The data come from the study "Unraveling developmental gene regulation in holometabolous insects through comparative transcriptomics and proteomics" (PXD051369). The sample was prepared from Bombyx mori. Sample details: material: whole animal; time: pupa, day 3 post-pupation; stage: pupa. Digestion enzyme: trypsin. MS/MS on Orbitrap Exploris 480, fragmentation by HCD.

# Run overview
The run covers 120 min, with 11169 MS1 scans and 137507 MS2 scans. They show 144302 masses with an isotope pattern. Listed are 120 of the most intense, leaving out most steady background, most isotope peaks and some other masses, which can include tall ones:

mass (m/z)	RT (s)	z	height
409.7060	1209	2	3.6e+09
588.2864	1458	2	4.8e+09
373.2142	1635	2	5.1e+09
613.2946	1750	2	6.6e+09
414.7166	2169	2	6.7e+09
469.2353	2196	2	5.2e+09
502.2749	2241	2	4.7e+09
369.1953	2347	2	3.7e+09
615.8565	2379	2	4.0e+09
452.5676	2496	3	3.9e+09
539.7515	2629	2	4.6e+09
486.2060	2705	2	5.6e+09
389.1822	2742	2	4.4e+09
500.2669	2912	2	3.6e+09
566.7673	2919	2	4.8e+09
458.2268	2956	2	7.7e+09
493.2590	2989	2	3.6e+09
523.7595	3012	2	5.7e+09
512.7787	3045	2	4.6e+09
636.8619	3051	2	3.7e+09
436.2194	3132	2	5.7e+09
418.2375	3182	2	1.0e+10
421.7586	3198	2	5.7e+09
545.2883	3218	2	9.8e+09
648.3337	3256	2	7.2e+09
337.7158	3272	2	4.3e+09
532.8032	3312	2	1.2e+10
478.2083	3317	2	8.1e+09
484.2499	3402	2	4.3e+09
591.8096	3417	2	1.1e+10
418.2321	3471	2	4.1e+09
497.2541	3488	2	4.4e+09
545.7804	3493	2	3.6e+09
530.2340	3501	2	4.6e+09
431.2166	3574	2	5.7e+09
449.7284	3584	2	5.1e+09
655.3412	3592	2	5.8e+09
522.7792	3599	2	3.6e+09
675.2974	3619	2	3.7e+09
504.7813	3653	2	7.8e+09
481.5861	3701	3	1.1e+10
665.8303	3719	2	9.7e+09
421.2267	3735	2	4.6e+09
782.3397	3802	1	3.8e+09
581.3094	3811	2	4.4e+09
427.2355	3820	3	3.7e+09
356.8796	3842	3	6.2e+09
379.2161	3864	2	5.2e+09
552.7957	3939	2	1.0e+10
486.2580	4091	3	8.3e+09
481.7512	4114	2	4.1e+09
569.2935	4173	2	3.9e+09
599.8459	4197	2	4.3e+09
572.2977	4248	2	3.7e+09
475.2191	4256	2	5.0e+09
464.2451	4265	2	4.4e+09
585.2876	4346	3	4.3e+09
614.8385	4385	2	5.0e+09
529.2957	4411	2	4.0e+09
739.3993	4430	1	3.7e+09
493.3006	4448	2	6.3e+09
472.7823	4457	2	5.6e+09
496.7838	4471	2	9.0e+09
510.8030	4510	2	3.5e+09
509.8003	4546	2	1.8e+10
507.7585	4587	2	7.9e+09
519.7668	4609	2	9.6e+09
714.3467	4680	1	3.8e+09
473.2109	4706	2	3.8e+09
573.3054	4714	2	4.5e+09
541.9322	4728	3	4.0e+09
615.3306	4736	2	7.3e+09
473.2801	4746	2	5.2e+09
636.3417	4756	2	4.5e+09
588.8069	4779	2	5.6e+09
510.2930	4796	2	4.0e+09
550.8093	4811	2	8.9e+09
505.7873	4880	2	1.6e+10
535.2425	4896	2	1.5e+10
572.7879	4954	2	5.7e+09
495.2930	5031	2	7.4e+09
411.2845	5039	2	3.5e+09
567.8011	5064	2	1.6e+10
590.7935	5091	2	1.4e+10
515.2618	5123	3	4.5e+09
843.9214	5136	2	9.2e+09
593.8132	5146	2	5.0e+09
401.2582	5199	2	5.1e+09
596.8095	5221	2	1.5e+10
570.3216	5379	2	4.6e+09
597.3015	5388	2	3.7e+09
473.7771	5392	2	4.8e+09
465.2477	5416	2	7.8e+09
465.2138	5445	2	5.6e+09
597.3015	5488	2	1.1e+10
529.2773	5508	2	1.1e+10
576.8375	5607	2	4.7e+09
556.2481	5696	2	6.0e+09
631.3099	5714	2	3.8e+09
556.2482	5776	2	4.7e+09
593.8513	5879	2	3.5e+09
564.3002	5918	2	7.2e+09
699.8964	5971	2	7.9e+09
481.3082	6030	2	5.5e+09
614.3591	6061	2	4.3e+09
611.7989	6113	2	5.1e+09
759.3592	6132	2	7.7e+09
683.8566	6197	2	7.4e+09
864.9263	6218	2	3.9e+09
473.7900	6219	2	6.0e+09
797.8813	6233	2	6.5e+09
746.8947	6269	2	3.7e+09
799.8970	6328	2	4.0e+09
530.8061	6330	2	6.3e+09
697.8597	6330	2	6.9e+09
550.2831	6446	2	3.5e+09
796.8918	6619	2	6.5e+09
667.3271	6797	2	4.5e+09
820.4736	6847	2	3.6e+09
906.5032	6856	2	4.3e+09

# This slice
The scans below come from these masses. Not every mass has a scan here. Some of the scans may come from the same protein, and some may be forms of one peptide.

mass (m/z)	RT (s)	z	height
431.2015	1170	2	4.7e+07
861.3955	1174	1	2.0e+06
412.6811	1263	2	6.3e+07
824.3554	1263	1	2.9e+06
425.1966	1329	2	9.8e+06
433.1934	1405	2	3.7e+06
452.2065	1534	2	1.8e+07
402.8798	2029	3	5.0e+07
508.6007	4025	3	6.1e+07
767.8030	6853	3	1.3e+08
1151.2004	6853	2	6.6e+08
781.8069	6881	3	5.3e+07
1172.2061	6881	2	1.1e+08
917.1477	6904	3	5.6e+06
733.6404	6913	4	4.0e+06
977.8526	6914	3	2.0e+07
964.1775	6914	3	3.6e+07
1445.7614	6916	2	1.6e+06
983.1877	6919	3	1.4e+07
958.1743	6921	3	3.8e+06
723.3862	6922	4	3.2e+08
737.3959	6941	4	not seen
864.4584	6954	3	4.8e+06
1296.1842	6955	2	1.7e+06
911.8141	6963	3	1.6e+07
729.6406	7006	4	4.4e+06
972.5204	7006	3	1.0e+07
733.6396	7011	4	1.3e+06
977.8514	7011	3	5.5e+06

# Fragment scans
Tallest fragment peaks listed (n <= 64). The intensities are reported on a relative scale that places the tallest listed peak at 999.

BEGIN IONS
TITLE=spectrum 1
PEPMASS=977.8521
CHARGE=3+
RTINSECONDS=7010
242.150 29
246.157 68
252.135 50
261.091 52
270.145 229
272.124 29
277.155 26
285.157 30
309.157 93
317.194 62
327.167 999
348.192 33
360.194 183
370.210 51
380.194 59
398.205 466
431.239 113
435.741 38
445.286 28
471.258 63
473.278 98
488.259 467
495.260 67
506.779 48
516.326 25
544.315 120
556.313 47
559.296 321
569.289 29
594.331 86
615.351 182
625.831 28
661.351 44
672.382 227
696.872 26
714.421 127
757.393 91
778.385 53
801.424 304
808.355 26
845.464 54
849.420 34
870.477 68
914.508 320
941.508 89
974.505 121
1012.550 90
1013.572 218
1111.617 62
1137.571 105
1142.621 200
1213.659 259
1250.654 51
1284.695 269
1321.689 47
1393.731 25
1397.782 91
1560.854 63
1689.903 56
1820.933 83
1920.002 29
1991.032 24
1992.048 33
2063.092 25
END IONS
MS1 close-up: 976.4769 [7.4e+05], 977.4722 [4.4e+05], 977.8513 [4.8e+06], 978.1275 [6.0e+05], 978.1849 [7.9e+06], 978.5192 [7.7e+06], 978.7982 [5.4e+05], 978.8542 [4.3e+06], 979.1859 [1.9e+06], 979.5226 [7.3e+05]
Labelled peaks: 327.167 (b4+), 488.259 (y5+), 398.205 (b5+), 559.296 (y6+), 914.508 (y9+), 801.424 (y8+), 1284.695 (y13+), 1213.659 (y12+), 270.145 (b3+), 672.382 (y7+), 1013.572 (y10+), 1142.621 (y11+), 360.194 (int PVY), 615.351 (int PVYLAA), 544.315 (int PVYLA), 431.239 (y4+), 473.278 (int PVYL), 309.157 (b4-H2O+), 757.393 (b8+), 1397.782 (y14+), 1012.550 (b11+), 941.508 (b10+), 594.331 (b7+), 1820.933 (y17+), 870.477 (b9+), 246.157 (y2+), 495.260 (b6+), 1560.854 (y15+), 317.194 (y3+), 1111.617 (b12+), 380.194 (b5-H2O+), 261.091 (int ME), 370.210 (a5+), 252.135 (b3-H2O+), 348.192 (int YLA), 1992.048 (y19+ M+1), 272.124 (int AAE), 242.150 (a3+), 1920.002 (y18+), 277.155 (int YL), 1991.032 (y19+)
Proposed peptide: (ac)-VGAGAPVYLAAVMEYLAAEVLELAGNAAR
Estimated probability: 90%
Protein: Histone H2A (H2A-L2, B9A9Z3)

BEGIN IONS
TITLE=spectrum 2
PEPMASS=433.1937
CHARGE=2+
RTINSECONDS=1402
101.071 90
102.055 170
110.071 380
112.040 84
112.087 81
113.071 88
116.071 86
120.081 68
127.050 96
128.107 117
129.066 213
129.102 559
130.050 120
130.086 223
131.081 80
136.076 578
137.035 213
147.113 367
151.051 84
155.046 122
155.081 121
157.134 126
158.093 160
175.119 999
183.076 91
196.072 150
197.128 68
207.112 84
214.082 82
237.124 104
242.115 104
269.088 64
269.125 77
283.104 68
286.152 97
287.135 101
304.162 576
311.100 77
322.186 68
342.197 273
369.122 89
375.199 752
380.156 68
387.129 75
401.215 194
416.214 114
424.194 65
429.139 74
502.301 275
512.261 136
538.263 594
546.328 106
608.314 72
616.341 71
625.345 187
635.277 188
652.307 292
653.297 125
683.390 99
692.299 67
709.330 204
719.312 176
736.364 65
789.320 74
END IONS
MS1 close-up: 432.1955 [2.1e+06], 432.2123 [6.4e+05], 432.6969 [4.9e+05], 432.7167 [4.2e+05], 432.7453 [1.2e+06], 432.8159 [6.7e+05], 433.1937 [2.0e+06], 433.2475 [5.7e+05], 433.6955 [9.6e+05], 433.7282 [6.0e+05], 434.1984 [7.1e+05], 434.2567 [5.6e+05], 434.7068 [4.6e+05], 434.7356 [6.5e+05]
Labelled peaks: 175.119 (y1+), 375.199 (y3+), 538.263 (y4+), 136.076 (immonium Y), 304.162 (y2+), 652.307 (y5+), 129.066 (a1+), 709.330 (y6+), 635.277 (y5-NH3+), 102.055 (immonium E), 158.093 (y1-NH3+), 196.072 (b2-H2O+), 287.135 (y2-NH3+), 286.152 (y2-H2O+), 214.082 (b2+), 112.087 (immonium R-NH3), 311.100 (b3-NH3+), 692.299 (y6-NH3+)
Proposed peptide: (ac)-NGNYAER
Estimated probability: 90%
Protein: Histone H2A (H2A-L2, B9A9Z3)

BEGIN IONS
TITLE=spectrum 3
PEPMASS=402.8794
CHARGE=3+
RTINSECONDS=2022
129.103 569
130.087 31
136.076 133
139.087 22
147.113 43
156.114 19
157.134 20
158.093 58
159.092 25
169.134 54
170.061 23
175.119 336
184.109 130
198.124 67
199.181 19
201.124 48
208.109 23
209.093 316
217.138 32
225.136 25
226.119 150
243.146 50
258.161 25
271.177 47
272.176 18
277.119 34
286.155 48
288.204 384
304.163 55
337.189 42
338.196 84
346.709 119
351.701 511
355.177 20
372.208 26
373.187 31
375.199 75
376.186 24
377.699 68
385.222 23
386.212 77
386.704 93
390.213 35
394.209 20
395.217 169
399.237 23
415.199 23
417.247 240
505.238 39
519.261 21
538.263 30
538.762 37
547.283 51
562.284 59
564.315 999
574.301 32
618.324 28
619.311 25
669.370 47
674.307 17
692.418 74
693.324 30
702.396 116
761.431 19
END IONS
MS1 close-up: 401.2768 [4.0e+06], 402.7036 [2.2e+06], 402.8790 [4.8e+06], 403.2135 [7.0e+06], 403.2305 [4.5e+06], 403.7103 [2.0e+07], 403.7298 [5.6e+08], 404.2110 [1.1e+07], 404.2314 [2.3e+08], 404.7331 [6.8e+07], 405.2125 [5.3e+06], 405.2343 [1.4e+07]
Against scan 2, this peptide measures about 341.24 Da heavier. Shared peaks include that scan's y1+, y2+, y3+ and y4+.
Labelled peaks: 175.119 (y1+), 136.076 (immonium Y), 375.199 (y3+), 158.093 (y1-NH3+), 304.163 (y2+), 286.155 (y2-H2O+), 669.370 (b6+), 538.762 (y9-NH3++), 538.263 (y4+), 199.181 (a2+)
Proposed peptide: LLRN(deam)GNYAER
Estimated probability: 65%
Other candidates: LLRNGN(deam)YAER (10%)
The peaks do not settle the modification site.
Protein: Histone H2A (H2A-L2, B9A9Z3), if the peptide is right

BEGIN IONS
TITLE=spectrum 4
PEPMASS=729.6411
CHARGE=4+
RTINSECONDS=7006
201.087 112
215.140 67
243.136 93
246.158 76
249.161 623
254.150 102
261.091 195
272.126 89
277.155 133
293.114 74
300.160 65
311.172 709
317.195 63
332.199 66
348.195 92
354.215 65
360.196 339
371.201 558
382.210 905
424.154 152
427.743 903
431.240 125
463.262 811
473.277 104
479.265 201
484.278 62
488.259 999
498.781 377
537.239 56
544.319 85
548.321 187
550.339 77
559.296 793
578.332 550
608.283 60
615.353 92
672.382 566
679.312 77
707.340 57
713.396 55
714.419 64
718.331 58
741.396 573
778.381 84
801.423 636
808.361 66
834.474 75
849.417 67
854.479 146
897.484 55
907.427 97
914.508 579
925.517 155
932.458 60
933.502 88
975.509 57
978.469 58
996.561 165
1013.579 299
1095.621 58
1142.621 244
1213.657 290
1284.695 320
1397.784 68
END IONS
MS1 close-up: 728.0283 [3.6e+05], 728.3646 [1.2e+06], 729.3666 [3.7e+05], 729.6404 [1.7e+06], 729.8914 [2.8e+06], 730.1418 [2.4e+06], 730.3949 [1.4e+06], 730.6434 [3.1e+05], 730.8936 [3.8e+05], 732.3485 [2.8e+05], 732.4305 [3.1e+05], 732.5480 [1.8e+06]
Compared with scan 1, this peptide measures about 16.00 Da lighter. The peaks in common include scan 1's y7+, y8+, y9+, y10+, y11+, y12+, y13+ and y14+. Moved by the same mass: that scan's b3+ to 254.150, b4+ to 311.172, b5+ to 382.210, b6+ to 479.265, b7+ to 578.332.
Labelled peaks: 488.259 (y5+), 382.210 (b5+), 559.296 (y6+), 311.172 (b4+), 801.423 (y8+), 249.161 (int YL-CO), 914.508 (y9+), 741.396 (b8+), 672.382 (y7+), 578.332 (b7+), 498.781 (y10-NH3++), 360.196 (int PVY), 1284.695 (y13+), 1013.579 (y10+), 1213.657 (y12+), 1142.621 (y11+), 479.265 (b6+), 261.091 (int ME), 996.561 (b11+), 925.517 (b10+), 424.154 (int MEY), 854.479 (b9+), 277.155 (int YL), 431.240 (y4+), 201.087 (int AE), 473.277 (int PVYL), 254.150 (b3+), 243.136 (int LE), 348.195 (int YLA), 615.353 (int PVYLAA), 272.126 (int AAE), 544.319 (int PVYLA), 550.339 (a7+), 246.158 (y2+), 293.114 (int EY), 1397.784 (y14+), 215.140 (int LE-CO), 354.215 (a5+), 317.195 (y3+), 1095.621 (b12+), 537.239 (int MEYL), 897.484 (y9-NH3+), 713.396 (a8+)
Proposed peptide: (+26)-VGAGAPVYLAAVMEYLAAEVLELAGNAAR
Estimated probability: 85%
Protein: Histone H2A (H2A-L2, B9A9Z3)

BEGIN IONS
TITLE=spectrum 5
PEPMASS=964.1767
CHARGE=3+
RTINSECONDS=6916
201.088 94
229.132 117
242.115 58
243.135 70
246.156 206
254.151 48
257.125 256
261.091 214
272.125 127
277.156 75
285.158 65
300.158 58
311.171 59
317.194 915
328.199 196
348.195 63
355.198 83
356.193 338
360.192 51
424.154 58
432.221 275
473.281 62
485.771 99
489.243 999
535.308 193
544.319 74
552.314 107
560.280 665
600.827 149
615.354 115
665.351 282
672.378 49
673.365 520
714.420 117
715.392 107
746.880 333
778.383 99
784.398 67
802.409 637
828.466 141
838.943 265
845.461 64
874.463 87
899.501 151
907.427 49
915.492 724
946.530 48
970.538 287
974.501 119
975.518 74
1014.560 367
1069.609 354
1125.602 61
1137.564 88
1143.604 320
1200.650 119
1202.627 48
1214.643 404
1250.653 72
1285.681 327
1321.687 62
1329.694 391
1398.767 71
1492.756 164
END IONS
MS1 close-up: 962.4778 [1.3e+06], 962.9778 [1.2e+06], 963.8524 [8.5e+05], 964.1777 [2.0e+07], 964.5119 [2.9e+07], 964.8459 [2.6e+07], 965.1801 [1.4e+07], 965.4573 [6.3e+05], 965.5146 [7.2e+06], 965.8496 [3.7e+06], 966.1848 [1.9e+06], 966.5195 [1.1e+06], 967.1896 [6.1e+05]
Labelled peaks: 489.243 (y5+), 317.194 (y3+), 915.492 (y9+), 560.280 (y6+), 802.409 (y8+), 673.365 (y7+), 1214.643 (y12+), 1329.694 (b14+), 1014.560 (y10+), 1069.609 (b12+), 356.193 (b5+), 1285.681 (y13+), 1143.604 (y11+), 970.538 (b11+), 432.221 (y4+), 257.125 (int GAGA), 261.091 (int ME), 246.156 (y2+), 328.199 (a5+), 1492.756 (b15+), 899.501 (b10+), 828.466 (b9+), 272.125 (int AAE), 1200.650 (b13+), 229.132 (y2-NH3+), 615.354 (int PVYLAA), 552.314 (b7+), 201.088 (int AE), 277.156 (int YL), 1398.767 (y14+), 243.135 (int LE), 784.398 (y8-H2O+), 285.158 (b4+), 348.195 (int YLA), 473.281 (int PVYL), 1125.602 (y11-H2O+), 300.158 (int AEV), 424.154 (int MEY), 360.192 (int PVY)
Proposed peptide: VGAGAPVYLAAVMEYLAAEVLELAGN(deam)AAR
Estimated probability: 99%
Protein: Histone H2A (H2A-L2, B9A9Z3)

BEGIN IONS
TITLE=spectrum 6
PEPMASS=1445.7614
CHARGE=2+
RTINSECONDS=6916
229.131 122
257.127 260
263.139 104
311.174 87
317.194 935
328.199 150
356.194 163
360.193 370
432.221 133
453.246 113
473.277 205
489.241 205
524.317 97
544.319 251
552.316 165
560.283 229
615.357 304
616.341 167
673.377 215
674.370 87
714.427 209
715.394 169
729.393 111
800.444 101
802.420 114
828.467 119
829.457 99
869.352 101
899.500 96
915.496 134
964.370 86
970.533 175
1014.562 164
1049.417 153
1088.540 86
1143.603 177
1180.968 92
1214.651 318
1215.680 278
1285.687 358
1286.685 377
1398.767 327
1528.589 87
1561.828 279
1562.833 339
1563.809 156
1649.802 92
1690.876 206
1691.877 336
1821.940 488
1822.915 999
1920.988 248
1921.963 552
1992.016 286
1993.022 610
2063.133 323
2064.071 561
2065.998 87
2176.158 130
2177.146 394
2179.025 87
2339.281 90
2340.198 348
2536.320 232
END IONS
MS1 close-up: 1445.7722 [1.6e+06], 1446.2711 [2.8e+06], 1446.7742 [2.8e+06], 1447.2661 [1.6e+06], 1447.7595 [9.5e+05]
Same neutral mass as scan 5, in a different charge state and at about the same time. The peaks in common include that scan's y6+, y8+, y9+, y10+, y11+, y12+, y13+ and y14+.
Labelled peaks: 317.194 (y3+), 1993.022 (y19+ M+1), 1821.940 (y17+), 1286.685 (y13+ M+1), 360.193 (int PVY), 1285.687 (y13+), 1562.833 (y15+ M+1), 1691.877 (y16+ M+1), 1398.767 (y14+), 1214.651 (y12+), 615.357 (int PVYLAA), 1992.016 (y19+), 1561.828 (y15+), 257.127 (int GAGA), 544.319 (int PVYLA), 1920.988 (y18+), 560.283 (y6+), 1690.876 (y16+), 473.277 (int PVYL), 489.241 (y5+), 1143.603 (y11+), 970.533 (b11+), 552.316 (b7+), 1014.562 (y10+), 356.194 (b5+), 328.199 (a5+), 915.496 (y9+), 432.221 (y4+), 2176.158 (y21+), 229.131 (y2-NH3+), 828.467 (b9+), 802.420 (y8+), 453.246 (b6+), 899.500 (b10+)
Proposed peptide: VGAGAPVYLAAVMEYLAAEVLELAGN(deam)AAR
Estimated probability: 99%
Protein: Histone H2A (H2A-L2, B9A9Z3)

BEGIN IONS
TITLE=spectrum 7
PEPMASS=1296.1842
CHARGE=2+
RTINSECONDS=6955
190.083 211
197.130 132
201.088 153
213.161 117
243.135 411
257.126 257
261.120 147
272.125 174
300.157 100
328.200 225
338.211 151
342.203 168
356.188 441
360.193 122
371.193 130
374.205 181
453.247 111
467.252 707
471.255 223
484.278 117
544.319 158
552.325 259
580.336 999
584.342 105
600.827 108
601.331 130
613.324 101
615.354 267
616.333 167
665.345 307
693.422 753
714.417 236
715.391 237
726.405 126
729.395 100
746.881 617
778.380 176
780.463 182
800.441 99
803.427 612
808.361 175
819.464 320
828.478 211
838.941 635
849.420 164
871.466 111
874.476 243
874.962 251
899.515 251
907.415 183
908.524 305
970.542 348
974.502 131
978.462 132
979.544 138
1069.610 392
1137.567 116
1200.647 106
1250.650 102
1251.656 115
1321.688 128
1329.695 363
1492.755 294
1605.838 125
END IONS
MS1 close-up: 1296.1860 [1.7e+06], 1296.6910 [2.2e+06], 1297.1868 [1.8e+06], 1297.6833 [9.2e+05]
Against scan 6, this peptide measures about 299.15 Da lighter. The peaks in common include that scan's b6+ and b11+. Shifted by that mass: scan 6's y5+ to 190.083 (y2+ here), y9+ to 616.333 (y6+ here).
Labelled peaks: 1069.610 (b12+), 1329.695 (b14+), 970.542 (b11+), 1492.755 (b15+), 615.354 (int PVYLAA), 257.126 (int GAGA), 190.083 (y2+), 374.205 (y4+), 272.125 (int AAE), 342.203 (int EVL), 616.333 (y6+), 544.319 (int PVYLA), 261.120 (y3+), 371.193 (int AAEV), 1605.838 (b16+), 360.193 (int PVY), 453.247 (b6+), 1200.647 (b13+), 300.157 (int AEV)
Proposed peptide: VGAGAPVYLAAVMEYLAAEVLELAGN
Estimated probability: 99%
Protein: Histone H2A (H2A-L2, B9A9Z3)

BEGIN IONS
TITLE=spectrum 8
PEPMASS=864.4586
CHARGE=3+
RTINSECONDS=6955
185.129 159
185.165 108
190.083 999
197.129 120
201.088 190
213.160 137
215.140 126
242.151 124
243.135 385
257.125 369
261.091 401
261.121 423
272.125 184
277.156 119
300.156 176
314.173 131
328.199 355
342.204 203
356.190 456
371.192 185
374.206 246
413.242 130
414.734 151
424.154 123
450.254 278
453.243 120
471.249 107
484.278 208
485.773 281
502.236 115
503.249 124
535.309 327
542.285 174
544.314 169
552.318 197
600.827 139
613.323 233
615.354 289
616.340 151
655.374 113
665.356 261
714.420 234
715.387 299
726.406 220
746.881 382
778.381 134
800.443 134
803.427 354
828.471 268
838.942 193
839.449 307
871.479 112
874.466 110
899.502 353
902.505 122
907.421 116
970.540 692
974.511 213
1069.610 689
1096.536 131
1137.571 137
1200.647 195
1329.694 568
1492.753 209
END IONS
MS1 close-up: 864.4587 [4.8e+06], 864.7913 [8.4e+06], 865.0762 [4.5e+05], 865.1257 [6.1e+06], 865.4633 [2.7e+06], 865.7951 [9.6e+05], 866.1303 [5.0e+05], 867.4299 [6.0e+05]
The same neutral mass as scan 7, in a different charge state and at about the same time. Shared peaks include scan 7's b12+, b13+, b14+, b15+, y2+, y3+, y4+ and y6+.
Labelled peaks: 190.083 (y2+), 970.540 (b11+), 1069.610 (b12+), 1329.694 (b14+), 261.121 (y3+), 257.125 (int GAGA), 899.502 (b10+), 715.387 (b8+), 615.354 (int PVYLAA), 828.471 (b9+), 374.206 (y4+), 1492.753 (b15+), 342.204 (int EVL), 552.318 (b7+), 1200.647 (b13+), 371.192 (int AAEV), 272.125 (int AAE), 300.156 (int AEV), 544.314 (int PVYLA), 616.340 (y6+), 314.173 (int ELA), 413.242 (int AEVL), 242.151 (int AAV), 503.249 (y5+), 424.154 (int MEY), 453.243 (b6+), 471.249 (int EVLE)
Proposed peptide: VGAGAPVYLAAVMEYLAAEVLELAGN
Estimated probability: 99%
Protein: Histone H2A (H2A-L2, B9A9Z3)

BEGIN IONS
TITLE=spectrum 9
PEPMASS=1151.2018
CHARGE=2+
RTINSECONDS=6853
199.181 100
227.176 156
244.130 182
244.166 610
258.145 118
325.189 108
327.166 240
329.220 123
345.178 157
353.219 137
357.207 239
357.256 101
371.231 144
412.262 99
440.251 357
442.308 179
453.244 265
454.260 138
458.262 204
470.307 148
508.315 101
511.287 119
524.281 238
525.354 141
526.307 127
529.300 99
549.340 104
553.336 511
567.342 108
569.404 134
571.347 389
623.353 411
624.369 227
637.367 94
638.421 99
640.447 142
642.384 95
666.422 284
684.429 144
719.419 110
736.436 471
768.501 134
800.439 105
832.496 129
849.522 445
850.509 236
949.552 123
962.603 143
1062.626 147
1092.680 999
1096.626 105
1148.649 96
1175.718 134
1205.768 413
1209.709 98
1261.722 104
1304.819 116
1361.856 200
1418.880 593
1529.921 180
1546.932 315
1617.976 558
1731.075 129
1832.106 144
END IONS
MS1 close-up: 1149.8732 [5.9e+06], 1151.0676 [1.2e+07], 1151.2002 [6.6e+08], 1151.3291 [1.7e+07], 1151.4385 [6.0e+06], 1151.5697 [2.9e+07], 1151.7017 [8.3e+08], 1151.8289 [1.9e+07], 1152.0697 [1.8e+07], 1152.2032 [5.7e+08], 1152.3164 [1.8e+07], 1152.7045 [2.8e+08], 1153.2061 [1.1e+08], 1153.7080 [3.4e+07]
Labelled peaks: 1092.680 (y10+), 244.166 (y2+), 1418.880 (y14+), 1617.976 (y16+), 553.336 (b6-H2O+), 1205.768 (y11+), 623.353 (int PNIQAV), 571.347 (b6+), 1546.932 (y15+), 666.422 (b7-H2O+), 453.244 (int PNIQ), 524.281 (int PNIQA), 1361.856 (y13+), 244.130 (int SGV), 1529.921 (y15-NH3+), 345.178 (int SGVT), 227.176 (b2+), 371.231 (b4+), 1832.106 (y18+), 684.429 (b7+), 640.447 (y6+), 353.219 (b4-H2O+), 569.404 (y5+), 768.501 (y7+), 1731.075 (y17+), 258.145 (int LSG), 325.189 (int LPN), 199.181 (a2+)
Proposed peptide: LLSGVTIAQGGVLPNIQAVLLPK
Estimated probability: 99%
Protein: Histone H2A (H2A-L2, B9A9Z3)

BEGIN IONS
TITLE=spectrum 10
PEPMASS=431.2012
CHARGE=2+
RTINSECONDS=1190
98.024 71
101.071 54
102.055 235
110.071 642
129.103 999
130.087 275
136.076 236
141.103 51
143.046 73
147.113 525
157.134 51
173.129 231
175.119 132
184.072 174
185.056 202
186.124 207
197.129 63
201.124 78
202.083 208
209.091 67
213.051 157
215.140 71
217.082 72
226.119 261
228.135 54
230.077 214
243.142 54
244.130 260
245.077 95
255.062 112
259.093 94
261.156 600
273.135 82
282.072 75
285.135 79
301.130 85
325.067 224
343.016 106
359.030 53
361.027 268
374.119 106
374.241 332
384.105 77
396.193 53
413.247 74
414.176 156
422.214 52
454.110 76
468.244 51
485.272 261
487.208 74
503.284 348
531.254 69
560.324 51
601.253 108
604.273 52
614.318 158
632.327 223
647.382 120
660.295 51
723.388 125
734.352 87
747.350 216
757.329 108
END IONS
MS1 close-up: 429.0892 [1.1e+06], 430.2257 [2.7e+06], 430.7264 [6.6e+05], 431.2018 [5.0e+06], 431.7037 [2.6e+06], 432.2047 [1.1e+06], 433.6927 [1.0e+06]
Labelled peaks: 129.103 (y1-H2O+), 261.156 (y2+), 147.113 (y1+), 503.284 (y4+), 374.241 (y3+), 130.087 (y1-NH3+), 485.272 (y4-H2O+), 244.130 (y2-NH3+), 102.055 (immonium E), 632.327 (y5+), 747.350 (y6+), 230.077 (b2+), 202.083 (a2+), 614.318 (y5-H2O+), 213.051 (b2-NH3+), 601.253 (b5+), 374.119 (int DEE), 487.208 (int DEEL), 243.142 (y4-H2O++)
Proposed peptide: NDEELNK
Estimated probability: 99%
Protein: Histone H2A (H2A-L2, B9A9Z3)

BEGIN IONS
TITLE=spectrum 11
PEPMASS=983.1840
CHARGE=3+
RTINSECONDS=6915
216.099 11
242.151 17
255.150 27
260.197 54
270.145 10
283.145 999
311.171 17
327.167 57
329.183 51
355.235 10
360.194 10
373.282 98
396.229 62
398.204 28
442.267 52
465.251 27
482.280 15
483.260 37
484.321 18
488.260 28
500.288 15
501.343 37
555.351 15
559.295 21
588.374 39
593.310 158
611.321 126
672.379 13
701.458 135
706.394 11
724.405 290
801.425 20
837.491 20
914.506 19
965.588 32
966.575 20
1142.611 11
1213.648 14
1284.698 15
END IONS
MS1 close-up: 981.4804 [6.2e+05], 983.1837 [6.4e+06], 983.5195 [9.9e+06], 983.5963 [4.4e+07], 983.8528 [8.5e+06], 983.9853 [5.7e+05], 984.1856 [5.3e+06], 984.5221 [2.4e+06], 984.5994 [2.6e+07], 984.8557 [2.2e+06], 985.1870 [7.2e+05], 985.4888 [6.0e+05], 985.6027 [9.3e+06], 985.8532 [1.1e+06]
Labelled peaks: 327.167 (b4+), 488.260 (y5+), 398.204 (b5+), 559.295 (y6+), 801.425 (y8+), 914.506 (y9+), 242.151 (a3+), 1284.698 (y13+), 1213.648 (y12+), 672.379 (y7+), 1142.611 (y11+), 270.145 (b3+)
Proposed peptide: (ac)-VGAGAPVYLAAVM(ox)EYLAAEVLELAGNAAR
Estimated probability: 35%
Protein: Histone H2A (H2A-L2, B9A9Z3), if the peptide is right

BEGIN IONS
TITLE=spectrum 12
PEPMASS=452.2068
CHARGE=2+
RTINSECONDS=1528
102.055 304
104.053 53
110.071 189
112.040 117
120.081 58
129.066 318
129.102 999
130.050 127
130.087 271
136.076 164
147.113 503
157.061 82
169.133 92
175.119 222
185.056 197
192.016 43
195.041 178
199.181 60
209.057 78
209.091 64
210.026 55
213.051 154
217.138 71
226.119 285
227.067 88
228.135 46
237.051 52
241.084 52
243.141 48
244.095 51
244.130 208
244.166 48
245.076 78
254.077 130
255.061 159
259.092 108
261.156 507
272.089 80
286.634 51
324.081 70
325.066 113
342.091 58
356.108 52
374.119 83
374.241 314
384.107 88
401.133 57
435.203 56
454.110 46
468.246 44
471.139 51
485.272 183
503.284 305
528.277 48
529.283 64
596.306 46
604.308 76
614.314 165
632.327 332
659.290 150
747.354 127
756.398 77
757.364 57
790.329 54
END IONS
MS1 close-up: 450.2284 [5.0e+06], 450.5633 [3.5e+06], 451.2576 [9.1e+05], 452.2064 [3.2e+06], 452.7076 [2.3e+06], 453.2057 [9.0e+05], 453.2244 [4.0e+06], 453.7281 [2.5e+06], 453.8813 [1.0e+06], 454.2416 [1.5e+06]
Against scan 10, the neutral mass is about 42.01 Da heavier. Recurring here: that scan's y1+, y2+, y3+, y4+, y5+ and y6+. Moved by the same mass: that scan's b2+ to 272.089.
Labelled peaks: 129.102 (y1-H2O+), 261.156 (y2+), 147.113 (y1+), 632.327 (y5+), 129.066 (a1+), 374.241 (y3+), 503.284 (y4+), 102.055 (immonium E), 130.087 (y1-NH3+), 244.130 (y2-NH3+), 485.272 (y4-H2O+), 614.314 (y5-H2O+), 255.061 (b2-NH3+), 254.077 (b2-H2O+), 747.354 (y6+), 259.092 (int EE), 384.107 (b3-NH3+), 227.067 (int DE-H2O), 374.119 (int DEE), 157.061 (b1+), 272.089 (b2+), 245.076 (int DE), 401.133 (b3+), 241.084 (int EE-H2O), 356.108 (int DEE-H2O), 244.095 (a2+), 243.141 (y4-H2O++), 228.135 (int LN)
Proposed peptide: (ac)-NDEELNK
Estimated probability: 90%
Protein: Histone H2A (H2A-L2, B9A9Z3)

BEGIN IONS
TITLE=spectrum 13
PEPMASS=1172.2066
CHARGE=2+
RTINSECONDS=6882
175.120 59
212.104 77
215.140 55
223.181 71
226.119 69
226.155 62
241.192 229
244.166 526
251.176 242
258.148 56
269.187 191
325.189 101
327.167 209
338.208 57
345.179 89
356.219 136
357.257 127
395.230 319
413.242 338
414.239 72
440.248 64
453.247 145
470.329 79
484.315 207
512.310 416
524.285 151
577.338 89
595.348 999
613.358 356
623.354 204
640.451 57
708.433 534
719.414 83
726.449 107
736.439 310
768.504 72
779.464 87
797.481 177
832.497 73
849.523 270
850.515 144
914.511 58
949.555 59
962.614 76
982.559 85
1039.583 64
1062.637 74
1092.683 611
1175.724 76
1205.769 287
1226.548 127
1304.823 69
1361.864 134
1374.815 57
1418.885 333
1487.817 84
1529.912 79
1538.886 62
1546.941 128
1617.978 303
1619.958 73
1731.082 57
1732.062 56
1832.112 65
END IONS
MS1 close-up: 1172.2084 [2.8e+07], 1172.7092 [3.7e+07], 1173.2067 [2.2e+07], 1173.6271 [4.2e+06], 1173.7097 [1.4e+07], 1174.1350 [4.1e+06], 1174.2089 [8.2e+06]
Relative to scan 9, the neutral mass is about 42.01 Da heavier. Shared peaks include that scan's y10+, y11+, y13+, y14+, y15+, y16+, y17+ and y18+. Shifted by that mass: scan 9's b2+ to 269.187, b4+ to 413.242, b6+ to 613.358, b7+ to 726.449.
Labelled peaks: 595.348 (b6-H2O+), 1092.683 (y10+), 708.433 (b7-H2O+), 244.166 (y2+), 512.310 (b5+), 613.358 (b6+), 413.242 (b4+), 1418.885 (y14+), 395.230 (b4-H2O+), 1617.978 (y16+), 1205.769 (y11+), 251.176 (b2-H2O+), 241.192 (a2+), 484.315 (a5+), 623.354 (int PNIQAV), 269.187 (b2+), 797.481 (b8+), 524.285 (int PNIQA), 453.247 (int PNIQ), 356.219 (b3+), 1361.864 (y13+), 1546.941 (y15+), 357.257 (y3+), 726.449 (b7+), 325.189 (int LPN), 345.179 (int SGVT), 779.464 (b8-H2O+), 982.559 (b10+), 1529.912 (y15-NH3+), 212.104 (int PN), 768.504 (y7+), 414.239 (int TIAQ), 1304.823 (y12+), 1832.112 (y18+), 1039.583 (b11+), 226.155 (y2-H2O+), 338.208 (b3-H2O+), 1731.082 (y17+), 258.148 (int LSG), 215.140 (int TI)
Proposed peptide: (ac)-LLSGVTIAQGGVLPNIQAVLLPK
Estimated probability: 90%
Protein: Histone H2A (H2A-L2, B9A9Z3)

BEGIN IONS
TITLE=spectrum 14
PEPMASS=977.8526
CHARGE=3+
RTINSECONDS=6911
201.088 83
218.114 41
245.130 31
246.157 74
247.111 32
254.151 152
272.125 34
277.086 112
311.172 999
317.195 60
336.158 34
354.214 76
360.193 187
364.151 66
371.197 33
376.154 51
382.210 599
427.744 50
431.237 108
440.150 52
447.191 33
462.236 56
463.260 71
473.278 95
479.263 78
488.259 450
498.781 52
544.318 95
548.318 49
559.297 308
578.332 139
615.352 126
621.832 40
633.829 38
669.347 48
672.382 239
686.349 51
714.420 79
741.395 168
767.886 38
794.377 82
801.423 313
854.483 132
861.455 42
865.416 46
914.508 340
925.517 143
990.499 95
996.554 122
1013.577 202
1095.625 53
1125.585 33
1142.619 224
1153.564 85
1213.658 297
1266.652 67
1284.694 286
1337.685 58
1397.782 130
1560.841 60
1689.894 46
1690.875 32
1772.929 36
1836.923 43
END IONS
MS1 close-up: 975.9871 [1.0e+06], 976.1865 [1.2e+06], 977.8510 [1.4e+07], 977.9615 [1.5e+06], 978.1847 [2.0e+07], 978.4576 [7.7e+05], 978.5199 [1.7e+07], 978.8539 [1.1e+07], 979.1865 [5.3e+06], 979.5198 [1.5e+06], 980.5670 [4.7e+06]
Relative to scan 4, this peptide measures about 16.00 Da heavier. Recurring here: that scan's y7+, y8+, y9+, y10+, y11+, y12+, y13+ and y14+.
Labelled peaks: 311.172 (b4+), 382.210 (b5+), 488.259 (y5+), 914.508 (y9+), 801.423 (y8+), 559.297 (y6+), 1213.658 (y12+), 1284.694 (y13+), 672.382 (y7+), 1142.619 (y11+), 1013.577 (y10+), 360.193 (int PVY), 741.395 (b8+), 254.151 (b3+), 925.517 (b10+), 578.332 (b7+), 854.483 (b9+), 1397.782 (y14+), 615.352 (int PVYLAA), 996.554 (b11+), 277.086 (int M(ox)E), 431.237 (y4+), 544.318 (int PVYLA), 473.278 (int PVYL), 201.088 (int AE), 479.263 (b6+), 354.214 (a5+), 246.157 (y2+), 1560.841 (y15+), 317.195 (y3+), 1095.625 (b12+), 440.150 (int M(ox)EY), 498.781 (y10-NH3++), 376.154 (int VM(ox)E), 1689.894 (y16+), 1836.923 (y17+), 1772.929 (y17-CH4SO+), 272.125 (int AAE), 371.197 (int AAEV), 447.191 (int AVM(ox)E), 1125.585 (y11-NH3+), 247.111 (int VM(ox))
Proposed peptide: (+26)-VGAGAPVYLAAVM(ox)EYLAAEVLELAGNAAR
Estimated probability: 90%
Protein: Histone H2A (H2A-L2, B9A9Z3)

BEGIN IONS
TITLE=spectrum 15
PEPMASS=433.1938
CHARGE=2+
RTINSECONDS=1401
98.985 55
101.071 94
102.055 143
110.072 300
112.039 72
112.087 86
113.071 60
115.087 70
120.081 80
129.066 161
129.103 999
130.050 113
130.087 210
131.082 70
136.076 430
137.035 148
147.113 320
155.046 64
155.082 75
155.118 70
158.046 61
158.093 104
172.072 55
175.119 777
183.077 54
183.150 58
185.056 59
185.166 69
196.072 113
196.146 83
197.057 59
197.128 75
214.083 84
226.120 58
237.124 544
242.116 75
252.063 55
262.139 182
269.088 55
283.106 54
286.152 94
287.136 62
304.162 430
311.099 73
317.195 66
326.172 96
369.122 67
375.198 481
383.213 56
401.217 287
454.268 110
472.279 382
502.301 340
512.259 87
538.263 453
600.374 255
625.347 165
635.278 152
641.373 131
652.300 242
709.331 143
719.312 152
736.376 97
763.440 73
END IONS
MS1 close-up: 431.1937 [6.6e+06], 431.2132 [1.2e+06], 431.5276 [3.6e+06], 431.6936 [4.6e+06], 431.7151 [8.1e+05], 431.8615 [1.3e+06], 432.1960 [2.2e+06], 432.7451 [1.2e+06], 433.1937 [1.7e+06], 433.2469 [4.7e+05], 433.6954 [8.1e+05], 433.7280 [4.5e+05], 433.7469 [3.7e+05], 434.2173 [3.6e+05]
The same precursor as scan 2 and at about the same time. Recurring here: scan 2's b2+, y1+, y2+, y3+, y4+ and y6+.
Labelled peaks: 175.119 (y1+), 375.198 (y3+), 538.263 (y4+), 304.162 (y2+), 136.076 (immonium Y), 129.066 (a1+), 635.278 (y5-NH3+), 102.055 (immonium E), 709.331 (y6+), 196.072 (b2-H2O+), 158.093 (y1-NH3+), 286.152 (y2-H2O+), 112.087 (immonium R-NH3), 214.083 (b2+), 311.099 (b3-NH3+), 287.136 (y2-NH3+), 197.057 (b2-NH3+)
Proposed peptide: (ac)-NGNYAER
Estimated probability: 90%
Protein: Histone H2A (H2A-L2, B9A9Z3)

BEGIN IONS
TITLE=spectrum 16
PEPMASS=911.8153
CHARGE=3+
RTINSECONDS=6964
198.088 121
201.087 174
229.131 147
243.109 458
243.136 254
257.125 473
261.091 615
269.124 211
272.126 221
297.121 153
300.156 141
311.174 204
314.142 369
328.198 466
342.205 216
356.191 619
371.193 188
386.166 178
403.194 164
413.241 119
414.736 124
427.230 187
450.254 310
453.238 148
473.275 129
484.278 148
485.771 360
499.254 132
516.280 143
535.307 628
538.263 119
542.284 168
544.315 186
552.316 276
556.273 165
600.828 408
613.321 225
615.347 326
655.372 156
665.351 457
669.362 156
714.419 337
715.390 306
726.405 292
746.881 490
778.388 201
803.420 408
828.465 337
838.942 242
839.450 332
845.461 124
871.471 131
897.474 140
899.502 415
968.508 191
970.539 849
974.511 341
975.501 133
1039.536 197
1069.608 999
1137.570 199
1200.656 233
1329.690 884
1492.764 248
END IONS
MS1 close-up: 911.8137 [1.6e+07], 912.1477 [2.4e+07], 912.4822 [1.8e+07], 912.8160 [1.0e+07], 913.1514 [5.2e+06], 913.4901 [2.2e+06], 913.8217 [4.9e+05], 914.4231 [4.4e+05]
Compared with scan 8, this peptide measures about 142.07 Da heavier. Recurring here: scan 8's b7+, b9+, b10+, b11+, b12+, b13+, b14+ and b15+. Shifted by that mass: scan 8's y3+ to 403.194 (y5+ here), y4+ to 516.280 (y6+ here).
Labelled peaks: 1069.608 (b12+), 1329.690 (b14+), 970.539 (b11+), 356.191 (b5+), 257.125 (y3-H2O+), 328.198 (a5+), 243.109 (int AGN), 899.502 (b10+), 828.465 (b9+), 552.316 (b7+), 1492.764 (b15+), 1200.656 (b13+), 272.126 (int AAE), 342.205 (int EVL), 1039.536 (y11-H2O+), 968.508 (y10-H2O+), 371.193 (int AAEV), 544.315 (int PVYLA), 386.166 (y5-NH3+), 403.194 (y5+), 516.280 (y6+), 300.156 (int AEV), 499.254 (y6-NH3+), 473.275 (int PVYL), 413.241 (int AEVL)
Proposed peptide: VGAGAPVYLAAVMEYLAAEVLELAGNAA
Estimated probability: 90%
Protein: Histone H2A (H2A-L2, B9A9Z3)

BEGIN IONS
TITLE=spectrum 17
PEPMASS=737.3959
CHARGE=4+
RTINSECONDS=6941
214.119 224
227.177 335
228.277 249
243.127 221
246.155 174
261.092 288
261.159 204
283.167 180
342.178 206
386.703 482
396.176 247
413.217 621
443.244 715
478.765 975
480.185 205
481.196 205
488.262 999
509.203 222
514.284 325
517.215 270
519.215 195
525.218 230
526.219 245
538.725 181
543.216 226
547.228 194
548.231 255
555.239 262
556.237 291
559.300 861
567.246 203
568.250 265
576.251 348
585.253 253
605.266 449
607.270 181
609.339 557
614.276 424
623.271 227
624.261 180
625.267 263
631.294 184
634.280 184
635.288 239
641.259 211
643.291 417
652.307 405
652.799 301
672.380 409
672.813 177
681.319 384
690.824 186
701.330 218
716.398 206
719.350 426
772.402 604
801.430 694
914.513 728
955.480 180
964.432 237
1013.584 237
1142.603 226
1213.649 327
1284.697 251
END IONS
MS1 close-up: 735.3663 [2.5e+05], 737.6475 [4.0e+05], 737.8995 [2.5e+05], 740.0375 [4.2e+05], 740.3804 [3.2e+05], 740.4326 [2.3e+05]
Labelled peaks: 488.262 (y5+), 559.300 (y6+), 914.513 (y9+), 801.430 (y8+), 413.217 (b5+), 772.402 (b8+), 609.339 (b7+), 672.380 (y7+), 1213.649 (y12+), 1284.697 (y13+), 1013.584 (y10+), 1142.603 (y11+), 214.119 (b2+), 342.178 (b4+), 246.155 (y2+)
Proposed peptide: (cam)-VGAGAPVYLAAVMEYLAAEVLELAGNAAR
Estimated probability: 35%
Protein: Histone H2A (H2A-L2, B9A9Z3), if the peptide is right

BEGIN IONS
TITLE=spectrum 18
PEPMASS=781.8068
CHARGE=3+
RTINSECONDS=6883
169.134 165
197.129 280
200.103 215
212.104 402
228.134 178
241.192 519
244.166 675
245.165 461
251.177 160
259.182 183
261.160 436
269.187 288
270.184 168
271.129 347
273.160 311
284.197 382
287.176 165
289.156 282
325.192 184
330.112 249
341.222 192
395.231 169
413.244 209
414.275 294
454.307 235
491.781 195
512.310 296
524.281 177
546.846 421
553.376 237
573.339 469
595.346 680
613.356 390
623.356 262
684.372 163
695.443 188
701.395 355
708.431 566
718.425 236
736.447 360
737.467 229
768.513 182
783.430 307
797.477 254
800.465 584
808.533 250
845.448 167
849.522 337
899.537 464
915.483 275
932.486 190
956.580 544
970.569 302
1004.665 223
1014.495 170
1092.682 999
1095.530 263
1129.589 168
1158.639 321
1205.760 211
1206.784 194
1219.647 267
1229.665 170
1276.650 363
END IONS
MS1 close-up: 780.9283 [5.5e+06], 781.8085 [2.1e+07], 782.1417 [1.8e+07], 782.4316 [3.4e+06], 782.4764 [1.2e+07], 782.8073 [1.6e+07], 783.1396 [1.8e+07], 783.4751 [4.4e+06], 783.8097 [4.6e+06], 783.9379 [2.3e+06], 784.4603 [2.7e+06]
Labelled peaks: 1092.682 (y10+), 595.346 (b6-H2O+), 244.166 (y2+), 708.431 (b7-H2O+), 241.192 (a2+), 546.846 (y10++), 613.356 (b6+), 284.197 (int AVL), 512.310 (b5+), 269.187 (b2+), 623.356 (int PNIQAV), 797.477 (b8+), 1205.760 (y11+), 413.244 (b4+), 524.281 (int PNIQA), 395.231 (b4-H2O+), 270.184 (int GVL), 251.177 (b2-H2O+)
Proposed peptide: (ac)-LLSGVTIAQGGVLPNIQAVLLPK
Estimated probability: 40%
Protein: Histone H2A (H2A-L2, B9A9Z3), if the peptide is right

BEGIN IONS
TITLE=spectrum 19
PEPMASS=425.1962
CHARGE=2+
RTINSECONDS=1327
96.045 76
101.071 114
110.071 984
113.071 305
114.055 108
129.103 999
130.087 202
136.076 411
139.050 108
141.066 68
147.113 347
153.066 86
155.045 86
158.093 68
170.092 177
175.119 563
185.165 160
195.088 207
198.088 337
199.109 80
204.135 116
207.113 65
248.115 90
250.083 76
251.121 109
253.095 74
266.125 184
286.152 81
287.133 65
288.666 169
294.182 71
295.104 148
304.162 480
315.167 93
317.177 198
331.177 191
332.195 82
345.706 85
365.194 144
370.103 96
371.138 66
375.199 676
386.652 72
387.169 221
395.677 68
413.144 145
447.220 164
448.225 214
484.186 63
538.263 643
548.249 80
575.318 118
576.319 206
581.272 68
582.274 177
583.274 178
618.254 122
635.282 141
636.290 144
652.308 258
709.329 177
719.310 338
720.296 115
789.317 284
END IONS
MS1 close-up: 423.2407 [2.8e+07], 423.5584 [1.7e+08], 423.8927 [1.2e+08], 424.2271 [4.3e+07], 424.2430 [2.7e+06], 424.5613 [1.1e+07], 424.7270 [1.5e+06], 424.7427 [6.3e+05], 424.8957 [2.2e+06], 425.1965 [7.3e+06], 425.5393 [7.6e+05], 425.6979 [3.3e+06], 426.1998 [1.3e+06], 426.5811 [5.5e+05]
Against scan 2, this peptide measures about 16.00 Da lighter. Recurring here: that scan's y1+, y2+, y3+, y4+, y5+ and y6+. Shifted by that mass: that scan's b2+ to 198.088.
Labelled peaks: 375.199 (y3+), 538.263 (y4+), 175.119 (y1+), 304.162 (y2+), 136.076 (immonium Y), 198.088 (b2+), 113.071 (a1+), 652.308 (y5+), 709.329 (y6+), 170.092 (a2+), 295.104 (b3-NH3+), 635.282 (y5-NH3+), 286.152 (y2-H2O+), 158.093 (y1-NH3+), 141.066 (b1+), 287.133 (y2-NH3+)
Proposed peptide: (+26)-NGNYAER
Estimated probability: 90%
Protein: Histone H2A (H2A-L2, B9A9Z3)

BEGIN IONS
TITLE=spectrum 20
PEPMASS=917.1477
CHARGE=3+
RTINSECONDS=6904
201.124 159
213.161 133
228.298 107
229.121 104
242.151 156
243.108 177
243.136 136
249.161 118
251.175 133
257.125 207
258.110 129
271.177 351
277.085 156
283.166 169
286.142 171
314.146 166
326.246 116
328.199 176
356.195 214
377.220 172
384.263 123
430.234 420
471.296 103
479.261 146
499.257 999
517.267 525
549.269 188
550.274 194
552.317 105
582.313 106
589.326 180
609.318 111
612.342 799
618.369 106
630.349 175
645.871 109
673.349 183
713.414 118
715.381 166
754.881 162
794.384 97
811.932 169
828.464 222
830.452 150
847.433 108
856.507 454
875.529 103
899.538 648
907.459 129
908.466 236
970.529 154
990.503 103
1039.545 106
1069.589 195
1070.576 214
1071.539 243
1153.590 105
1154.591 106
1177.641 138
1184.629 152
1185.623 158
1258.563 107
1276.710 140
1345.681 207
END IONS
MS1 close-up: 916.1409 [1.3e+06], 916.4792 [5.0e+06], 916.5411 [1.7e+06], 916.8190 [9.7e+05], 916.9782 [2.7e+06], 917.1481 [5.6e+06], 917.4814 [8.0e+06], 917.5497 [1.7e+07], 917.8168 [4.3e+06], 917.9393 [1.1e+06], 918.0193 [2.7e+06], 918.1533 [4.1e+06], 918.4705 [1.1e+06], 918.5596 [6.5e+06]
Relative to scan 16, the neutral mass is about 16.00 Da heavier. Shared peaks include scan 16's b5+, b7+, b9+, b11+ and b12+. Moved by the same mass: scan 16's b14+ to 1345.681.
Labelled peaks: 499.257 (y6-NH3+), 828.464 (b9+), 356.195 (b5+), 257.125 (y3-H2O+), 1345.681 (b14+), 1069.589 (b12+), 328.199 (a5+), 314.146 (y4-H2O+), 715.381 (b8+), 970.529 (b11+), 258.110 (y3-NH3+), 1039.545 (y11-H2O+), 552.317 (b7+)
Proposed peptide: VGAGAPVYLAAVM(ox)EYLAAEVLELAGNAA
Estimated probability: 90%
Protein: Histone H2A (H2A-L2, B9A9Z3)

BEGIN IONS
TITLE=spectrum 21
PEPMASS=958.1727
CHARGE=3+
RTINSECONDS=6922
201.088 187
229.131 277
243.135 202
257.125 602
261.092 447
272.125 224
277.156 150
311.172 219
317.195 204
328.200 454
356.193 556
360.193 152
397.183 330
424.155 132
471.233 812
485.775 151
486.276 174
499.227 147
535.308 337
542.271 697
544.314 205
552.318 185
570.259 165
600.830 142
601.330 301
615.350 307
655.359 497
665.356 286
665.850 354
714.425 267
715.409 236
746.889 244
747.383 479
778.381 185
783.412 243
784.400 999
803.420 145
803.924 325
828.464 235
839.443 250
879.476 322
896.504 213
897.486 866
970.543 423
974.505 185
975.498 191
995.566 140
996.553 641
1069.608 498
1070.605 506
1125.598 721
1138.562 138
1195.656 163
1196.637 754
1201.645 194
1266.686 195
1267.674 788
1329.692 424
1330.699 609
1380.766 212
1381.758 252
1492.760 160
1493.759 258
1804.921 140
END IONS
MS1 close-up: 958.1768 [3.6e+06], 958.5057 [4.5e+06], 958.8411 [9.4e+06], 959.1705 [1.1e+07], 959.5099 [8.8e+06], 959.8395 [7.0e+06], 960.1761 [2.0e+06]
Against scan 6, the neutral mass is about 18.01 Da lighter. Recurring here: scan 6's b5+, b7+, b9+, b11+ and y3+. Moved by the same mass: that scan's y5+ to 471.233, y6+ to 542.271, y8+ to 784.400, y9+ to 897.486, y10+ to 996.553.
Labelled peaks: 784.400 (y8+), 897.486 (y9+), 471.233 (y5+), 1267.674 (y13+), 1196.637 (y12+), 1125.598 (y11+), 542.271 (y6+), 996.553 (y10+), 1330.699 (b14+ M+1), 257.125 (int GAGA), 356.193 (b5+), 1070.605 (b12+ M+1), 1069.608 (b12+), 655.359 (y7+), 328.200 (a5+), 261.092 (int ME), 1329.692 (b14+), 970.543 (b11+), 397.183 (y4-NH3+), 879.476 (y9-H2O+), 615.350 (int PVYLAA), 229.131 (y2-NH3+), 1493.759 (b15+ M+1), 1381.758 (y14+ M+1), 828.464 (b9+), 272.125 (int AAE), 1380.766 (y14+), 544.314 (int PVYLA), 317.195 (y3+), 243.135 (int LE), 1201.645 (y23-H2O++), 201.088 (int AE), 552.318 (b7+), 1492.760 (b15+), 360.193 (int PVY), 277.156 (int YL), 424.155 (int MEY)
Proposed peptide: VGAGAPVYLAAVMEYLAAEVLELAGN(-nh3)AAR
Estimated probability: 70%
Protein: Histone H2A (H2A-L2, B9A9Z3), if the peptide is right

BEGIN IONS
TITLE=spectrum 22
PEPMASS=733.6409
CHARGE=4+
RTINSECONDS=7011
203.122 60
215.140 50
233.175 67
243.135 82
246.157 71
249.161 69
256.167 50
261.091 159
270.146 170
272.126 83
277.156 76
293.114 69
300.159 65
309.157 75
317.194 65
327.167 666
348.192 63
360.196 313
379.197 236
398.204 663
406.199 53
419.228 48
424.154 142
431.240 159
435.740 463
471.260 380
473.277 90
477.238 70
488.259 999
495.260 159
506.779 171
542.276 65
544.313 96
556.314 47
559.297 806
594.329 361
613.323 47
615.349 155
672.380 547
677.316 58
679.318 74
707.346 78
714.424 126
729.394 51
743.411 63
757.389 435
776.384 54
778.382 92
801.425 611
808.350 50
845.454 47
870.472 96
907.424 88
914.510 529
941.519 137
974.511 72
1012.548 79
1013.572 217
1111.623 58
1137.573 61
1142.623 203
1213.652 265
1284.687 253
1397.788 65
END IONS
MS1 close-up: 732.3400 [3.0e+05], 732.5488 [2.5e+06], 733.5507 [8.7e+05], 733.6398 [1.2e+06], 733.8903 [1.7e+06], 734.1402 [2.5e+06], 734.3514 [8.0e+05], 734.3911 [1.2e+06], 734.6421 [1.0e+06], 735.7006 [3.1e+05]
Same neutral mass as scan 1, in a different charge state and at about the same time. Recurring here: that scan's y7+, y8+, y9+, y10+, y11+, y12+, y13+ and y14+.
Labelled peaks: 488.259 (y5+), 559.297 (y6+), 327.167 (b4+), 398.204 (b5+), 801.425 (y8+), 672.380 (y7+), 914.510 (y9+), 757.389 (b8+), 594.329 (b7+), 360.196 (int PVY), 1213.652 (y12+), 1284.687 (y13+), 1013.572 (y10+), 1142.623 (y11+), 270.146 (b3+), 261.091 (int ME), 431.240 (y4+), 495.260 (b6+), 615.349 (int PVYLAA), 424.154 (int MEY), 941.519 (b10+), 870.472 (b9+), 544.313 (int PVYLA), 473.277 (int PVYL), 272.126 (int AAE), 243.135 (int LE), 1012.548 (b11+), 277.156 (int YL), 309.157 (b4-H2O+), 246.157 (y2+), 477.238 (int EYLA), 249.161 (int YL-CO), 293.114 (int EY), 300.159 (int AEV), 317.194 (y3+), 1397.788 (y14+), 542.276 (y6-NH3+), 348.192 (int YLA), 1111.623 (b12+), 406.199 (int EYL), 729.394 (precursor-NH3++++), 215.140 (int LE-CO), 256.167 (int LAA), 419.228 (int YLAA), 845.454 (y16++)
Proposed peptide: (ac)-VGAGAPVYLAAVMEYLAAEVLELAGNAAR
Estimated probability: 90%
Protein: Histone H2A (H2A-L2, B9A9Z3)

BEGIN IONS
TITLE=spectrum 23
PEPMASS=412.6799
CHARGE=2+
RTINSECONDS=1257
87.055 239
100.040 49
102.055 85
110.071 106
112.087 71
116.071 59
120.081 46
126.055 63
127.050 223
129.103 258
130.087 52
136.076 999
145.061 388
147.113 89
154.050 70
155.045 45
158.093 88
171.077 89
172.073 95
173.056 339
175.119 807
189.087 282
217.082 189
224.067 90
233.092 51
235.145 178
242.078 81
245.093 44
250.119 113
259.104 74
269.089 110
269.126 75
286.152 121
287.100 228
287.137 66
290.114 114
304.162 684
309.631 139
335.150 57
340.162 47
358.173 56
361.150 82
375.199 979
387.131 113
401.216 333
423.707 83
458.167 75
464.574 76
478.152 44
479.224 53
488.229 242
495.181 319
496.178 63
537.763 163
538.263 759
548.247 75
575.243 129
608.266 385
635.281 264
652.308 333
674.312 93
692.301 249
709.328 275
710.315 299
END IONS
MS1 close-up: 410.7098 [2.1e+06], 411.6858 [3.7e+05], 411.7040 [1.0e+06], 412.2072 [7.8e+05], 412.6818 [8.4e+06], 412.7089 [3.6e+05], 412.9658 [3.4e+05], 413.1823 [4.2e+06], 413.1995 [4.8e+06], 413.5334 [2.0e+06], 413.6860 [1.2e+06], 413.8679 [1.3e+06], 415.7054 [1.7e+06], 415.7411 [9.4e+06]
Relative to scan 19, this peptide measures about 25.03 Da lighter. Recurring here: scan 19's y1+, y2+, y3+, y4+, y5+ and y6+. Shifted by that mass: scan 19's b2+ to 173.056.
Labelled peaks: 136.076 (immonium Y), 375.199 (y3+), 175.119 (y1+), 538.263 (y4+), 304.162 (y2+), 145.061 (a2+), 173.056 (b2+), 652.308 (y5+), 709.328 (y6+), 635.281 (y5-NH3+), 692.301 (y6-NH3+), 87.055 (immonium N), 287.100 (b3+), 286.152 (y2-H2O+), 269.089 (b3-H2O+), 172.073 (int GN), 158.093 (y1-NH3+), 102.055 (immonium E), 259.104 (a3+), 112.087 (immonium R-NH3), 287.137 (y2-NH3+), 358.173 (y3-NH3+), 155.045 (b2-H2O+)
Proposed peptide: N(deam)GNYAER
Estimated probability: 99%
Protein: Histone H2A (H2A-L2, B9A9Z3)

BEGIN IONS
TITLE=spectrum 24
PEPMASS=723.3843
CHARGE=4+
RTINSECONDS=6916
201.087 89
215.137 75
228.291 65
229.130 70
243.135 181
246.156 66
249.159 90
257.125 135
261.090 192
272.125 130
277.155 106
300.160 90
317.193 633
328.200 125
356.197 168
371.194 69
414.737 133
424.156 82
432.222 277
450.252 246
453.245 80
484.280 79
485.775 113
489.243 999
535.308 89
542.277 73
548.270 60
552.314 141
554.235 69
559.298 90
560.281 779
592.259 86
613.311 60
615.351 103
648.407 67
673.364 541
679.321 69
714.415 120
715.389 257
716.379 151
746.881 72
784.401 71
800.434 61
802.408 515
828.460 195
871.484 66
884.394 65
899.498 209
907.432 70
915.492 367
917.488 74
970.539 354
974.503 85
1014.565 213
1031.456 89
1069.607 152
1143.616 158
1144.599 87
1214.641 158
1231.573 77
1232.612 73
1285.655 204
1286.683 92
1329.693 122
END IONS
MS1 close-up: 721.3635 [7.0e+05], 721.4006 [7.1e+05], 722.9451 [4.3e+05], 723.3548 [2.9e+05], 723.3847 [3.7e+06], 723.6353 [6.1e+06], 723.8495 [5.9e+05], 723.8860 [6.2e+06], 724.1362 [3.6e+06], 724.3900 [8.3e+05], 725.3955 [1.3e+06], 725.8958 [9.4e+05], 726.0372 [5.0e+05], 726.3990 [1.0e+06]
The same neutral mass as scan 6, in a different charge state and at about the same time. The peaks in common include that scan's y4+, y5+, y6+, y8+, y9+, y10+, y11+ and y12+.
Labelled peaks: 489.243 (y5+), 560.281 (y6+), 317.193 (y3+), 673.364 (y7+), 802.408 (y8+), 915.492 (y9+), 970.539 (b11+), 432.222 (y4+), 715.389 (b8+), 1014.565 (y10+), 899.498 (b10+), 828.460 (b9+), 261.090 (int ME), 243.135 (int LE), 356.197 (b5+), 1214.641 (y12+), 1143.616 (y11+), 1069.607 (b12+), 552.314 (b7+), 257.125 (int GAGA), 272.125 (y6-NH3++), 328.200 (a5+), 1329.693 (b14+), 277.155 (int YL), 615.351 (int PVYLAA), 249.159 (int YL-CO), 201.087 (int AE), 424.156 (int MEY), 453.245 (b6+), 784.401 (y8-H2O+), 229.130 (y2-NH3+), 371.194 (int AAEV), 246.156 (y2+)
Proposed peptide: VGAGAPVYLAAVMEYLAAEVLELAGN(deam)AAR
Estimated probability: 99%
Protein: Histone H2A (H2A-L2, B9A9Z3)

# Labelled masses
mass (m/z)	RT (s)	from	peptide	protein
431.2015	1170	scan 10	NDEELNK	H2A-L2
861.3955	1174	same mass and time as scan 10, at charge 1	NDEELNK	H2A-L2
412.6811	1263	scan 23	N(deam)GNYAER	H2A-L2
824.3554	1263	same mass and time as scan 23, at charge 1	N(deam)GNYAER	H2A-L2
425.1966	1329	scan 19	(+26)-NGNYAER	H2A-L2
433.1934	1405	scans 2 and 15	(ac)-NGNYAER	H2A-L2
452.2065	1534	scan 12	(ac)-NDEELNK	H2A-L2
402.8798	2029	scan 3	LLRN(deam)GNYAER (uncertain)	H2A-L2, if the peptide is right
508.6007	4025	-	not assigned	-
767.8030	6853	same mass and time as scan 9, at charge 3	LLSGVTIAQGGVLPNIQAVLLPK	H2A-L2
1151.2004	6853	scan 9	LLSGVTIAQGGVLPNIQAVLLPK	H2A-L2
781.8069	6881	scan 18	(ac)-LLSGVTIAQGGVLPNIQAVLLPK (only a guess)	H2A-L2, if the peptide is right
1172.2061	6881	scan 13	(ac)-LLSGVTIAQGGVLPNIQAVLLPK	H2A-L2
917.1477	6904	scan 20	VGAGAPVYLAAVM(ox)EYLAAEVLELAGNAA	H2A-L2
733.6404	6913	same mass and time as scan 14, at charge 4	(+26)-VGAGAPVYLAAVM(ox)EYLAAEVLELAGNAAR	H2A-L2
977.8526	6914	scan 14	(+26)-VGAGAPVYLAAVM(ox)EYLAAEVLELAGNAAR	H2A-L2
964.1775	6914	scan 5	VGAGAPVYLAAVMEYLAAEVLELAGN(deam)AAR	H2A-L2
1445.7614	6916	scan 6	VGAGAPVYLAAVMEYLAAEVLELAGN(deam)AAR	H2A-L2
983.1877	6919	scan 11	(ac)-VGAGAPVYLAAVM(ox)EYLAAEVLELAGNAAR (only a guess)	H2A-L2, if the peptide is right
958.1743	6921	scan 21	VGAGAPVYLAAVMEYLAAEVLELAGN(-nh3)AAR (uncertain)	H2A-L2, if the peptide is right
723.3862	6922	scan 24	VGAGAPVYLAAVMEYLAAEVLELAGN(deam)AAR	H2A-L2
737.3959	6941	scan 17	(cam)-VGAGAPVYLAAVMEYLAAEVLELAGNAAR (only a guess)	H2A-L2, if the peptide is right
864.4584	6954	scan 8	VGAGAPVYLAAVMEYLAAEVLELAGN	H2A-L2
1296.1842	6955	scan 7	VGAGAPVYLAAVMEYLAAEVLELAGN	H2A-L2
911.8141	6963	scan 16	VGAGAPVYLAAVMEYLAAEVLELAGNAA	H2A-L2
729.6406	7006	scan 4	(+26)-VGAGAPVYLAAVMEYLAAEVLELAGNAAR	H2A-L2
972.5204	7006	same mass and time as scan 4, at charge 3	(+26)-VGAGAPVYLAAVMEYLAAEVLELAGNAAR	H2A-L2
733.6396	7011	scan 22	(ac)-VGAGAPVYLAAVMEYLAAEVLELAGNAAR	H2A-L2
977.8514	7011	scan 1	(ac)-VGAGAPVYLAAVMEYLAAEVLELAGNAAR	H2A-L2

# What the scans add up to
- Scans 1, 2, 4, 5, 6, 7, 8, 9, 10, 12, 13, 14, 15, 16, 19, 20, 22, 23 and 24: 6 peptides of Histone H2A (H2A-L2, B9A9Z3). These scans cover residues 36-71 and 89-118 of its 124 residues. Scans 3, 11, 17, 18 and 21 may belong here too.